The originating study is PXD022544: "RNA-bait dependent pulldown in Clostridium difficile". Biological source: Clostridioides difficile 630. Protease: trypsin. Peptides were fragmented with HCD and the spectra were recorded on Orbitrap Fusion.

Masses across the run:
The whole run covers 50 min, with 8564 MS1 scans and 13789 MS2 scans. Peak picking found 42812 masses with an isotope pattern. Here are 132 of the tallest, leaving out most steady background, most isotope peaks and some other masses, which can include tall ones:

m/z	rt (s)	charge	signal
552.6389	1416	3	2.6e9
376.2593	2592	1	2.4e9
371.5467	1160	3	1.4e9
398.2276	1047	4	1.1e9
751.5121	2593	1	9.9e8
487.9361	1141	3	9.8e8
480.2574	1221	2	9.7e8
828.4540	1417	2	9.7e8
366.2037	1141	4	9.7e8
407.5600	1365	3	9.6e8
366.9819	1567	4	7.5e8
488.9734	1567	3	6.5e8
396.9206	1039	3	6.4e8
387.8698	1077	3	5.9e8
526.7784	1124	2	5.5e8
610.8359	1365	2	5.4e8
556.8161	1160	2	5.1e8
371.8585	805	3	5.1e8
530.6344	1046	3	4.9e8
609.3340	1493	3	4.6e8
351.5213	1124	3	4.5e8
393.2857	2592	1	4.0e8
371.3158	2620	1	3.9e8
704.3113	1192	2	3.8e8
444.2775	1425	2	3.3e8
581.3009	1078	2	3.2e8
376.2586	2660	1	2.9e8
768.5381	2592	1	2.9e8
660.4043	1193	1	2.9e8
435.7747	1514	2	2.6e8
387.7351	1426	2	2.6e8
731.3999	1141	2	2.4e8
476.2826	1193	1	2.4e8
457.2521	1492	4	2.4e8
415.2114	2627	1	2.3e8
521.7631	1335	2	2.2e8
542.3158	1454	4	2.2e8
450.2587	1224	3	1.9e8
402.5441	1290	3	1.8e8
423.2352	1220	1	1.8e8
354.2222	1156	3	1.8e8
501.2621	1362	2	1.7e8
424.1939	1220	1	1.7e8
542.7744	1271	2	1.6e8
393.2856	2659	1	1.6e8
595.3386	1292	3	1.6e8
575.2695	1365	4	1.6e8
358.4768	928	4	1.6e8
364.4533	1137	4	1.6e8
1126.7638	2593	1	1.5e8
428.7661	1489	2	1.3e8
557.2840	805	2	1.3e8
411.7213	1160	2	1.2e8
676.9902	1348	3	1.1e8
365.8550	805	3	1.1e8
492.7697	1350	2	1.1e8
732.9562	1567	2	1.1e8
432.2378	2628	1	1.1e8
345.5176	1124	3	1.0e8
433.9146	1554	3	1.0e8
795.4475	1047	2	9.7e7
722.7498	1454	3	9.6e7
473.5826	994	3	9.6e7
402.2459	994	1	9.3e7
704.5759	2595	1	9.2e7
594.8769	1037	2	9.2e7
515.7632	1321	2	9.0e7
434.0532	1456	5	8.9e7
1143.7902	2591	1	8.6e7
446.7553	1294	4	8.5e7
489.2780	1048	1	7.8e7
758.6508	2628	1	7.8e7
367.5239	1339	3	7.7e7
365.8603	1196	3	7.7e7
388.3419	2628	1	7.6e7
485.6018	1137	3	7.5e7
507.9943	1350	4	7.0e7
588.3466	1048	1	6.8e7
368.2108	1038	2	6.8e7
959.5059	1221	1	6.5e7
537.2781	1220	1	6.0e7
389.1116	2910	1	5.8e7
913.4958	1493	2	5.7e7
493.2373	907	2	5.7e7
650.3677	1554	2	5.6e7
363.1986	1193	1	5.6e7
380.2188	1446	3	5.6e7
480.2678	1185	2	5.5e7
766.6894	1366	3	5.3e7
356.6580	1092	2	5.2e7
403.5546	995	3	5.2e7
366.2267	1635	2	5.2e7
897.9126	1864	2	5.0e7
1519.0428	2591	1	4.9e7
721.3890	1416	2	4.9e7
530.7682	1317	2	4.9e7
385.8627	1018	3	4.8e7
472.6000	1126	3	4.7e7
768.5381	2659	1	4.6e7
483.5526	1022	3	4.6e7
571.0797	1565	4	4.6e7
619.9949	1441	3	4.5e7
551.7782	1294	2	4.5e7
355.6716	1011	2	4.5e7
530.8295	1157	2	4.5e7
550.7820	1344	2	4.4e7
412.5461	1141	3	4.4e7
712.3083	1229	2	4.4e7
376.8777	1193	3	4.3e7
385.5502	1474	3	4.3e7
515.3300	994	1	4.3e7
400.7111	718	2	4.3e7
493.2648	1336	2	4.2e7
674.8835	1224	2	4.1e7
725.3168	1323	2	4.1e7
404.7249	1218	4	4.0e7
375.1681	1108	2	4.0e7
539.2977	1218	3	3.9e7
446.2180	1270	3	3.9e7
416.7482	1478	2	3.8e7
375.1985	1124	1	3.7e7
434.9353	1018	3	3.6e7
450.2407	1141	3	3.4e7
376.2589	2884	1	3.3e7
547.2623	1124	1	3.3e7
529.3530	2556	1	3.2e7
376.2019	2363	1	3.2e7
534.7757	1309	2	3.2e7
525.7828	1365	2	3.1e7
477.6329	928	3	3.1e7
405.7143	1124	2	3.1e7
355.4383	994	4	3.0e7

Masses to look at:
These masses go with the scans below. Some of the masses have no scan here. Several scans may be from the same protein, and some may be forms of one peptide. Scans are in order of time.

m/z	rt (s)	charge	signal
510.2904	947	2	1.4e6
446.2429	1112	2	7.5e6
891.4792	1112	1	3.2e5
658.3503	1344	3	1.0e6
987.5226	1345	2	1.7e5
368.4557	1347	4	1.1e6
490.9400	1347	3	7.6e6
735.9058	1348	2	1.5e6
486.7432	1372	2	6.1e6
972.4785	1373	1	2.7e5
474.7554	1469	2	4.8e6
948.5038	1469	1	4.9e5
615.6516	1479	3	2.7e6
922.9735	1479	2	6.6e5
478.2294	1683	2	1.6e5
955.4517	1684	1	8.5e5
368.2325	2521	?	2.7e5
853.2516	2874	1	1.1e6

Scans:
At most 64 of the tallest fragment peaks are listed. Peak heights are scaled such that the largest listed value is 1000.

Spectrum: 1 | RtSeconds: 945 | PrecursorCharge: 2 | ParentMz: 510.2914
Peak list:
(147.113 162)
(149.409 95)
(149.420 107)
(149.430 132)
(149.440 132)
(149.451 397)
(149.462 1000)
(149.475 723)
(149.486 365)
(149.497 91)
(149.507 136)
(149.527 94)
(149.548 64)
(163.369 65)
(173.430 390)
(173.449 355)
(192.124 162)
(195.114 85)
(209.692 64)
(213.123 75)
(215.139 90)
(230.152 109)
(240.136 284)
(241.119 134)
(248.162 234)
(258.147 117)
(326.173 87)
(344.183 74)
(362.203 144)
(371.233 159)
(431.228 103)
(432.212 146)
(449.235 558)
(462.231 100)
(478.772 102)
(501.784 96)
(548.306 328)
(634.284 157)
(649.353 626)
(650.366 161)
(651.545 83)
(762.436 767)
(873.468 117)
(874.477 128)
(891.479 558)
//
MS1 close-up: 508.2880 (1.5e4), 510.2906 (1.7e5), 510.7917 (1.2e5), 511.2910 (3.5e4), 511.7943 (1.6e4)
Peak assignments:
147.113	y1+
215.139	internal-LT
230.152	a2+
240.136	b2-H2O+
241.119	b2-NH3+
248.162	y2+
258.147	b2+
326.173	internal-ELT-H2O
344.183	internal-ELT
362.203	y3+
371.233	b3+
431.228	y4-H2O+
432.212	y4-NH3+
449.235	y4+
501.784	p-NH3++
548.306	y5+
649.353	y6+
762.436	y7+
873.468	b8+
874.477	b8+ iso1
891.479	y8+
Match: KELTVSNTK (prob. 99%)
Protein: ATP-dependent RNA helicase CshA (CD630_07610, Q189V7)

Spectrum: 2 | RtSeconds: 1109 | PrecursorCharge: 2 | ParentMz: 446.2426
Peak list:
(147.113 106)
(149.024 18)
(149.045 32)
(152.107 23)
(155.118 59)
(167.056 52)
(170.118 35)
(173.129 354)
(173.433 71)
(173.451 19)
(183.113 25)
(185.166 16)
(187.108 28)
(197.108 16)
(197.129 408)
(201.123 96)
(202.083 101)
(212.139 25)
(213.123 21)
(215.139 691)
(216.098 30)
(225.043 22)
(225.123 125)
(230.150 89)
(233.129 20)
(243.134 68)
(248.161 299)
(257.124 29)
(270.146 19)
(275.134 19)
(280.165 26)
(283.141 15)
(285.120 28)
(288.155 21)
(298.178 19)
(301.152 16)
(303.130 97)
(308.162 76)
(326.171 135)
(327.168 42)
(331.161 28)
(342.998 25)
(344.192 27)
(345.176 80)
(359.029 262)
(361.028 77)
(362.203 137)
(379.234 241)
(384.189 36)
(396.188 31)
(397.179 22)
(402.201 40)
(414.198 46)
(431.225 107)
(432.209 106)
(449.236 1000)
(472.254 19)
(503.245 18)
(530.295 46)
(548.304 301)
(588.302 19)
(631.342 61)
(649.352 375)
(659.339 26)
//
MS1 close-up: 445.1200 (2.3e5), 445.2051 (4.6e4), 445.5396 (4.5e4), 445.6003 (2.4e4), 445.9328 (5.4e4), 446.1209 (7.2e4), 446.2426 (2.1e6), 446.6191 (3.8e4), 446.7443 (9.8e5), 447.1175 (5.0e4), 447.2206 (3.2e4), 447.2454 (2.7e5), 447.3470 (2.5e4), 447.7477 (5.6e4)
Against scan 1, this peptide measures about 128.10 Da lighter. Recurring here: that scan's y1+, y2+, y3+, y4+, y5+ and y6+. Shifted by that mass: scan 1's b3+ to 243.134 (b2+ here).
Peak assignments:
147.113	y1+
173.129	internal-TV-CO
183.113	internal-TV-H2O
187.108	internal-VS
201.123	internal-TV
202.083	internal-SN
215.139	a2+
216.098	internal-NT
225.123	y4++
230.150	y2-H2O+
243.134	b2+
248.161	y2+
270.146	internal-TVS-H2O
283.141	internal-VSN-H2O
285.120	internal-SNT-H2O
288.155	internal-TVS
301.152	internal-VSN
303.130	internal-SNT
326.171	b3-H2O+
344.192	y3-H2O+
345.176	y3-NH3+
362.203	y3+
402.201	internal-TVSN
431.225	y4-H2O+
432.209	y4-NH3+
449.236	y4+
530.295	y5-H2O+
548.304	y5+
631.342	y6-H2O+
649.352	y6+
Match: ELTVSNTK (prob. 98%)
Protein: ATP-dependent RNA helicase CshA (CD630_07610, Q189V7)

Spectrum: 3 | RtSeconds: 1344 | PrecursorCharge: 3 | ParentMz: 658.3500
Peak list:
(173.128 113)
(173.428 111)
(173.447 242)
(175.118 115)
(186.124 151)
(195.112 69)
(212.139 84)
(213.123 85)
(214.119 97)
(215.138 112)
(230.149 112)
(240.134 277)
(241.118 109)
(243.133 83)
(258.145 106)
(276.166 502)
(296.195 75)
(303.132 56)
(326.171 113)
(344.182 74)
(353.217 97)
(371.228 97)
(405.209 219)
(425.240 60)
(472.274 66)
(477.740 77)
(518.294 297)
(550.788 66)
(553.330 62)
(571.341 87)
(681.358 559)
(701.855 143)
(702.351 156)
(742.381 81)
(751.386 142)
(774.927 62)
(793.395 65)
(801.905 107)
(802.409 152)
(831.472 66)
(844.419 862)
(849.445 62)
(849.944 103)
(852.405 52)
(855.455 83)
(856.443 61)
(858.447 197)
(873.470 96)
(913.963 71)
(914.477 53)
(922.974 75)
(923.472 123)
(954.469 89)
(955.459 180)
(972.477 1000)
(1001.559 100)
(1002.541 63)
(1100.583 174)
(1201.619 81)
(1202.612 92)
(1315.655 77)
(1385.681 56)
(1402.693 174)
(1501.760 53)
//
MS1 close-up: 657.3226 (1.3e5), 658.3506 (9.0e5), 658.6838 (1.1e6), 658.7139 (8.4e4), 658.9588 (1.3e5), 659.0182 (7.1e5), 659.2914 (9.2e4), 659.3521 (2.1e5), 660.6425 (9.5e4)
Compared with scan 1, this peptide measures about 953.46 Da heavier. The peaks in common include that scan's b2+, b3+ and b8+. Shifted by that mass: scan 1's y1+ to 1100.583 (y8+ here), y2+ to 1201.619 (y9+ here), y3+ to 1315.655 (y10+ here), y4+ to 1402.693 (y11+ here), y5+ to 1501.760 (y12+ here).
Peak assignments:
175.118	y1+
215.138	internal-LT
230.149	a2+
240.134	b2-H2O+
241.118	b2-NH3+
243.133	internal-EL
258.145	b2+
276.166	y2+
303.132	internal-SNT
326.171	internal-ELT-H2O
344.182	internal-ELT
353.217	b3-H2O+
371.228	b3+
405.209	y3+
472.274	b4+
477.740	y7-H2O++
518.294	y4+
550.788	y8++
553.330	b5-H2O+
571.341	b5+
681.358	y5+
701.855	y11++
702.351	y11++ iso1
742.381	y12-H2O++
751.386	y12++
793.395	y13-NH3++
801.905	y13++
802.409	y13++ iso1
844.419	y6+
849.445	b14++
849.944	y14-NH3++
855.455	b8-H2O+
856.443	b8-NH3+
858.447	y14++
873.470	b8+
913.963	y15-H2O++
922.974	y15++
923.472	y15++ iso1
954.469	y7-H2O+
955.459	y7-NH3+
972.477	y7+
1001.559	b9+
1100.583	y8+
1201.619	y9+
1202.612	y9+ iso1
1315.655	y10+
1385.681	y11-NH3+
1402.693	y11+
1501.760	y12+
Match: KELTVSNTKQYYIETR (prob. 99%)
Protein: ATP-dependent RNA helicase CshA (CD630_07610, Q189V7)

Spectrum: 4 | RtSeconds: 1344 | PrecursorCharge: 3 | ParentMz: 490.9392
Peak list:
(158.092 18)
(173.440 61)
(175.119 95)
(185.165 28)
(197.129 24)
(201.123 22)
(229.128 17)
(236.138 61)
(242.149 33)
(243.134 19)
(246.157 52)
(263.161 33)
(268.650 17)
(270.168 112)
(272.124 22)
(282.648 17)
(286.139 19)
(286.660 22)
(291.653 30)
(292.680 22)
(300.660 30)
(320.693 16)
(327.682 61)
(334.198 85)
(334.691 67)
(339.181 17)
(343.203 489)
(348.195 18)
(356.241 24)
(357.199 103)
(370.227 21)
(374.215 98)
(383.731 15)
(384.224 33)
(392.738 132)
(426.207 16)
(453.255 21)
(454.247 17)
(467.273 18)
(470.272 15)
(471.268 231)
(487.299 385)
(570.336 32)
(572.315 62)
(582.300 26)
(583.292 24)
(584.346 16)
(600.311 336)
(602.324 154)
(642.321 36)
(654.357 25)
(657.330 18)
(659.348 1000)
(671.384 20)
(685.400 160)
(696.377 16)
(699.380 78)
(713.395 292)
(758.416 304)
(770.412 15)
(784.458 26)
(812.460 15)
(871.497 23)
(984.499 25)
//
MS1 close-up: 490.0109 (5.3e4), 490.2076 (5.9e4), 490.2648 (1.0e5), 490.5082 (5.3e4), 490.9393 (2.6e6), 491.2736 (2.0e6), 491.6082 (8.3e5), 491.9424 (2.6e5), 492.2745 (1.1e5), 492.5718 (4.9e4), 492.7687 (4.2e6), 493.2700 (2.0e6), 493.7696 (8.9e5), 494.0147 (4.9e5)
Peak assignments:
158.092	y1-NH3+
175.119	y1+
229.128	y2-NH3+
236.138	b4++
242.149	internal-LQ
243.134	internal-EL
246.157	y2+
272.124	internal-VGD
286.139	internal-GDL
291.653	b5-H2O++
300.660	b5++
348.195	b6-H2O++
356.241	b3+
357.199	b6++
374.215	y3+
453.255	b4-H2O+
470.272	y4-NH3+
471.268	b4+
487.299	y4+
572.315	a5+
582.300	b5-H2O+
600.311	b5+
602.324	y5+
642.321	y6-NH3+
659.348	y6+
685.400	a6+
713.395	b6+
758.416	y7+
812.460	b7+
871.497	y8+
Match: RKADELVGDLQAR (prob. 99%)
Protein: ATP-dependent RNA helicase CshA (CD630_07610, Q189V7)

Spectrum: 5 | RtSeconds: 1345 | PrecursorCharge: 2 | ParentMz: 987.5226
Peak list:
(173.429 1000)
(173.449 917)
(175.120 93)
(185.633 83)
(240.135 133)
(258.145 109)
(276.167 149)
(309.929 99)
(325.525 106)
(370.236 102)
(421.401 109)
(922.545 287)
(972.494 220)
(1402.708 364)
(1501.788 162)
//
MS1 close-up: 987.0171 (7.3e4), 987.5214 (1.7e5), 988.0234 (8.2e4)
Peak assignments:
175.120	y1+
240.135	b2-H2O+
258.145	b2+
276.167	y2+
972.494	y7+
1402.708	y11+
1501.788	y12+
Match: KELTVSNTKQYYIETR selected as M+1 (prob. 90%)
Protein: ATP-dependent RNA helicase CshA (CD630_07610, Q189V7)

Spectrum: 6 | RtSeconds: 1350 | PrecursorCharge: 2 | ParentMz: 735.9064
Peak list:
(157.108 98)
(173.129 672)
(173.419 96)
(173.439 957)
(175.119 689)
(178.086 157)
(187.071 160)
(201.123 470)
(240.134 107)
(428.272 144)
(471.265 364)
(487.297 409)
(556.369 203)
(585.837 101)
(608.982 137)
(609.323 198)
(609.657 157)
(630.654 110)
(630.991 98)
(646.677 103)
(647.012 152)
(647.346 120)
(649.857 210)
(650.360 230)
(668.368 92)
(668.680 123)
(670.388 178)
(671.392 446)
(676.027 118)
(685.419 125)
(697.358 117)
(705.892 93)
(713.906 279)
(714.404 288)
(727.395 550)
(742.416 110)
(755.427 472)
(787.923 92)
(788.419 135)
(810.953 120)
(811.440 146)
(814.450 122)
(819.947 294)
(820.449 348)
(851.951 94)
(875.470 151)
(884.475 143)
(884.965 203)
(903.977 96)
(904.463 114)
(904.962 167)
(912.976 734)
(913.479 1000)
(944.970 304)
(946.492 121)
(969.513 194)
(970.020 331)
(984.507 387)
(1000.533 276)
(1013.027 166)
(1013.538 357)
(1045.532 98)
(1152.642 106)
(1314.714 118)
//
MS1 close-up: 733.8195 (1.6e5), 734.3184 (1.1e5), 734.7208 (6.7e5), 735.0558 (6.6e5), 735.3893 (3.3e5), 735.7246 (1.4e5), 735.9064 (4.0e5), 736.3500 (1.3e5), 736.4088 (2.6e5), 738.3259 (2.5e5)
Same neutral mass as scan 4, in a different charge state and at about the same time. The peaks in common include that scan's b4+, y1+ and y4+.
Peak assignments:
157.108	y1-H2O+
175.119	y1+
471.265	b4+
487.297	y4+
727.395	p-NH3++
984.507	b9+
1000.533	y9+
1314.714	y12+
Match: RKADELVGDLQAR (prob. 90%)
Protein: ATP-dependent RNA helicase CshA (CD630_07610, Q189V7)

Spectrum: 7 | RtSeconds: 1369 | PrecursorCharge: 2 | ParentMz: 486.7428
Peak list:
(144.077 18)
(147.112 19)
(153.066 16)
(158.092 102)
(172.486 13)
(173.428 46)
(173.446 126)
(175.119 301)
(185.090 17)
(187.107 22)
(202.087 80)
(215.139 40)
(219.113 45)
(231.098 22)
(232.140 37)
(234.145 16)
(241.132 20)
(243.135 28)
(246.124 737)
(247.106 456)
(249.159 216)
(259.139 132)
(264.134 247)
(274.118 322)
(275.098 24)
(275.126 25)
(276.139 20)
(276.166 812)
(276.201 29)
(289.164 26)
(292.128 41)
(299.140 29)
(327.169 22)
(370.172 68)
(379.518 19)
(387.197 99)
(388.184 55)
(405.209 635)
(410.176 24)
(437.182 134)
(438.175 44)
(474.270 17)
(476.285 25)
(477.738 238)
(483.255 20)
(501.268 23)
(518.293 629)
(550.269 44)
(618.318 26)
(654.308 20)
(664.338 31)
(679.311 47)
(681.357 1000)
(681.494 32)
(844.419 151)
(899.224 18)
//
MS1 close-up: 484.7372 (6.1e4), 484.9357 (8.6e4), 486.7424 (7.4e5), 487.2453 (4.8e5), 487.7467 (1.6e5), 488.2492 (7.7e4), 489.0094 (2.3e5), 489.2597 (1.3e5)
Compared with scan 3, this peptide measures about 1000.56 Da lighter. Recurring here: scan 3's y1+, y2+, y3+, y4+, y5+ and y6+.
Peak assignments:
158.092	y1-NH3+
175.119	y1+
215.139	internal-IE-CO
231.098	internal-ET
243.135	internal-IE
259.139	y2-NH3+
264.134	a2+
274.118	b2-H2O+
276.166	y2+
292.128	b2+
387.197	y3-H2O+
388.184	y3-NH3+
405.209	y3+
437.182	b3-H2O+
477.738	p-H2O++
501.268	y4-NH3+
518.293	y4+
550.269	b4-H2O+
679.311	b5-H2O+
681.357	y5+
844.419	y6+
Match: QYYIETR (prob. 99%)
Protein: ATP-dependent RNA helicase CshA (CD630_07610, Q189V7)

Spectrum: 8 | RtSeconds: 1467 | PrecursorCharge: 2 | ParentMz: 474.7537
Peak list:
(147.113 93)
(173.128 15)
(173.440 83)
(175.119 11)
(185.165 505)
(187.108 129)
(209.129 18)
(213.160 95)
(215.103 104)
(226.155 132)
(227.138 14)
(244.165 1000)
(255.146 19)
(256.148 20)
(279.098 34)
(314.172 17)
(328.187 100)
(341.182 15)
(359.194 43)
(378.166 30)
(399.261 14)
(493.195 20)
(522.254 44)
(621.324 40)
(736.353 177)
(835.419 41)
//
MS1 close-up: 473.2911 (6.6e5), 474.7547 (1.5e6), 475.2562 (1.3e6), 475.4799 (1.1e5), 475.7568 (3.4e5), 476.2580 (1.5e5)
Peak assignments:
147.113	y1+
185.165	a2+
187.108	internal-VD-CO
213.160	b2+
215.103	internal-VD
226.155	y2-H2O+
227.138	y2-NH3+
244.165	y2+
279.098	internal-YD
314.172	internal-VDV
328.187	b3+
341.182	y3-H2O+
359.194	y3+
378.166	internal-DVY
493.195	internal-DVYD
522.254	y4+
621.324	y5+
736.353	y6+
835.419	y7+
Match: LVDVYDPK (prob. 99%)
Protein: ATP-dependent RNA helicase CshA (CD630_07610, Q189V7)

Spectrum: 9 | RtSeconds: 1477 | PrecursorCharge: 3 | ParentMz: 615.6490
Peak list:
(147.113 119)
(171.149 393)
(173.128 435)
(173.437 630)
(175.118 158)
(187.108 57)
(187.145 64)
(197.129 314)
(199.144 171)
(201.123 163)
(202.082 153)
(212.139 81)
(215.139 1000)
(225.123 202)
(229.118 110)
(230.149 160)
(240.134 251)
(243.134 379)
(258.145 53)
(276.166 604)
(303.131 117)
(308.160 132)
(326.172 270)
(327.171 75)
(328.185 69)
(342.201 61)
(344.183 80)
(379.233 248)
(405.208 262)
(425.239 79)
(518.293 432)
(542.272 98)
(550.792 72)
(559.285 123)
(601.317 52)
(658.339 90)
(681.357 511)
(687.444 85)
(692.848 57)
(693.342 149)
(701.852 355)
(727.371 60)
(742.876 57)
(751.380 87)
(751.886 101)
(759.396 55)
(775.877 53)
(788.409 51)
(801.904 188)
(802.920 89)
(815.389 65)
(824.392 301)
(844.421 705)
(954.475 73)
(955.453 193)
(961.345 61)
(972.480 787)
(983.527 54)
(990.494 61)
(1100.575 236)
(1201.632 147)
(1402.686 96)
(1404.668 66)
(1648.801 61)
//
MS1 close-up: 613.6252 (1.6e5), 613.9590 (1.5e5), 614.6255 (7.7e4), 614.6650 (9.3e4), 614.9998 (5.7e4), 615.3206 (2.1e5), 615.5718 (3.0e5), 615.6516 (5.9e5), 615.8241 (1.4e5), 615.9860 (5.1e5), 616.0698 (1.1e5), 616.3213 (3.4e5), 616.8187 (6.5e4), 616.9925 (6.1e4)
Compared with scan 3, the neutral mass is about 128.10 Da lighter. The peaks in common include scan 3's y7+, y8+, y8++, y9+, y11+, y11++, y12++ and y13++.
Peak assignments:
173.128	internal-TV-CO
175.118	y1+
187.108	internal-VS
201.123	internal-TV
202.082	internal-SN
212.139	internal-TK-H2O
215.139	a2+
225.123	b2-H2O+
230.149	internal-TK
243.134	b2+
276.166	y2+
303.131	internal-SNT
326.172	b3-H2O+
344.183	b3+
405.208	y3+
425.239	b4-H2O+
518.293	y4+
542.272	y8-NH3++
550.792	y8++
601.317	y9++
658.339	y10++
681.357	y5+
692.848	y11-H2O++
693.342	y11-NH3++
701.852	y11++
727.371	b7-H2O+
742.876	y12-NH3++
751.380	y12++
751.886	y12++ iso1
801.904	y13++
844.421	y6+
954.475	y7-H2O+
955.453	y7-NH3+
972.480	y7+
983.527	b9-H2O+
1100.575	y8+
1201.632	y9+
1402.686	y11+
Match: ELTVSNTKQYYIETR (prob. 99%)
Protein: ATP-dependent RNA helicase CshA (CD630_07610, Q189V7)

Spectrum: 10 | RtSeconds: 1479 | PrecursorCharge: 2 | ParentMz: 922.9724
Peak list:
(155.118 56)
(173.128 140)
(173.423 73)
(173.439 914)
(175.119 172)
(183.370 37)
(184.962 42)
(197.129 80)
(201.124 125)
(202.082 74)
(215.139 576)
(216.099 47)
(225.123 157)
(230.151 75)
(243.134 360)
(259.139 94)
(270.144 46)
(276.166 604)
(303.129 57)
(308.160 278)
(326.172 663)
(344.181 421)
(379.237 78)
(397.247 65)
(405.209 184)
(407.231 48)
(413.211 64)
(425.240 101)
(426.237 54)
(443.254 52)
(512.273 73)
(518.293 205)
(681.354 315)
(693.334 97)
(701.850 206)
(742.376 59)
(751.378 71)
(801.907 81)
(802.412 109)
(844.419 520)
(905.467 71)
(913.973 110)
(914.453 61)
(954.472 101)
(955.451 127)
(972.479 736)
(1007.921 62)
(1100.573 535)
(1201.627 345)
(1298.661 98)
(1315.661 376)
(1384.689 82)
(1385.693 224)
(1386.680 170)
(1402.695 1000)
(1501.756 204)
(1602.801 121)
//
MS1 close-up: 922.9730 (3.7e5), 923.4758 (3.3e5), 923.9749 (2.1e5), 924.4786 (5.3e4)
The same neutral mass as scan 9, at another charge and at about the same time. The peaks in common include scan 9's y6+, y7+, y8+, y9+, y11+, y11++, y12++ and y13++.
Peak assignments:
173.128	internal-TV-CO
175.119	y1+
201.124	internal-TV
202.082	internal-SN
215.139	a2+
216.099	internal-NT
225.123	b2-H2O+
230.151	internal-TK
243.134	b2+
259.139	y2-NH3+
276.166	y2+
303.129	internal-SNT
326.172	b3-H2O+
344.181	b3+
405.209	y3+
425.240	b4-H2O+
443.254	b4+
512.273	b5-H2O+
518.293	y4+
681.354	y5+
693.334	y11-NH3++
701.850	y11++
742.376	y12-H2O++
751.378	y12++
801.907	y13++
802.412	y13++ iso1
844.419	y6+
913.973	p-H2O++
914.453	p-NH3++
954.472	y7-H2O+
955.451	y7-NH3+
972.479	y7+
1100.573	y8+
1201.627	y9+
1315.661	y10+
1384.689	y11-H2O+
1402.695	y11+
1501.756	y12+
1602.801	y13+
Match: ELTVSNTKQYYIETR (prob. 99%)
Protein: ATP-dependent RNA helicase CshA (CD630_07610, Q189V7)

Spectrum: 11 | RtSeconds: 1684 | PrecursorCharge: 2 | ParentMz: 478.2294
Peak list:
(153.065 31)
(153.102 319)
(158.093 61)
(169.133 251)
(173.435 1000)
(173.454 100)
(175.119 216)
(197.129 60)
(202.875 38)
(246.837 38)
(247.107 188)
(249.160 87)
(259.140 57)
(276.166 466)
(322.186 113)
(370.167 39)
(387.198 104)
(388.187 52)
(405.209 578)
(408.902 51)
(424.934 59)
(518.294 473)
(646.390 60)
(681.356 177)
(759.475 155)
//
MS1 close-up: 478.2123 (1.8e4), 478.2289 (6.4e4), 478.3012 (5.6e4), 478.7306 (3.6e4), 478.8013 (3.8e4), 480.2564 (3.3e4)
Relative to scan 7, this peptide measures about 17.03 Da lighter. The peaks in common include that scan's y1+, y2+, y3+, y4+ and y5+.
Peak assignments:
158.093	y1-NH3+
175.119	y1+
247.107	a2+
259.140	y2-NH3+
276.166	y2+
387.198	y3-H2O+
388.187	y3-NH3+
405.209	y3+
518.294	y4+
681.356	y5+
Match: [-17.0265]-QYYIETR (prob. 99%)
Protein: ATP-dependent RNA helicase CshA (CD630_07610, Q189V7)

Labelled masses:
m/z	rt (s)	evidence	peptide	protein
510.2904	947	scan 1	KELTVSNTK	ATP-dependent RNA helicase CshA (Q189V7)
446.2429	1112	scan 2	ELTVSNTK	ATP-dependent RNA helicase CshA (Q189V7)
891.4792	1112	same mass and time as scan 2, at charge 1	ELTVSNTK	ATP-dependent RNA helicase CshA (Q189V7)
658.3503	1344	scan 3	KELTVSNTKQYYIETR	ATP-dependent RNA helicase CshA (Q189V7)
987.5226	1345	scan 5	KELTVSNTKQYYIETR selected as M+1	ATP-dependent RNA helicase CshA (Q189V7)
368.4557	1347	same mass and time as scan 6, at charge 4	RKADELVGDLQAR	ATP-dependent RNA helicase CshA (Q189V7)
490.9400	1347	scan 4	RKADELVGDLQAR	ATP-dependent RNA helicase CshA (Q189V7)
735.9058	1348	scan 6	RKADELVGDLQAR	ATP-dependent RNA helicase CshA (Q189V7)
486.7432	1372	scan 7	QYYIETR	ATP-dependent RNA helicase CshA (Q189V7)
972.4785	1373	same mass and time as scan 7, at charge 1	QYYIETR	ATP-dependent RNA helicase CshA (Q189V7)
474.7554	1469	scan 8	LVDVYDPK	ATP-dependent RNA helicase CshA (Q189V7)
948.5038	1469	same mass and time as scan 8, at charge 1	LVDVYDPK	ATP-dependent RNA helicase CshA (Q189V7)
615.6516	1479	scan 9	ELTVSNTKQYYIETR	ATP-dependent RNA helicase CshA (Q189V7)
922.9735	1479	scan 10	ELTVSNTKQYYIETR	ATP-dependent RNA helicase CshA (Q189V7)
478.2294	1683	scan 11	[-17.0265]-QYYIETR	ATP-dependent RNA helicase CshA (Q189V7)
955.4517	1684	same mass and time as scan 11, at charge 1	[-17.0265]-QYYIETR	ATP-dependent RNA helicase CshA (Q189V7)
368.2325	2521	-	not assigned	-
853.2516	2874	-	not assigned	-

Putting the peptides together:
- Scans 1, 2, 3, 4, 5, 6, 7, 8, 9, 10 and 11: 7 peptides of ATP-dependent RNA helicase CshA (CD630_07610, Q189V7). These scans cover residues 211-226, 237-244 and 254-266 of its 537 residues.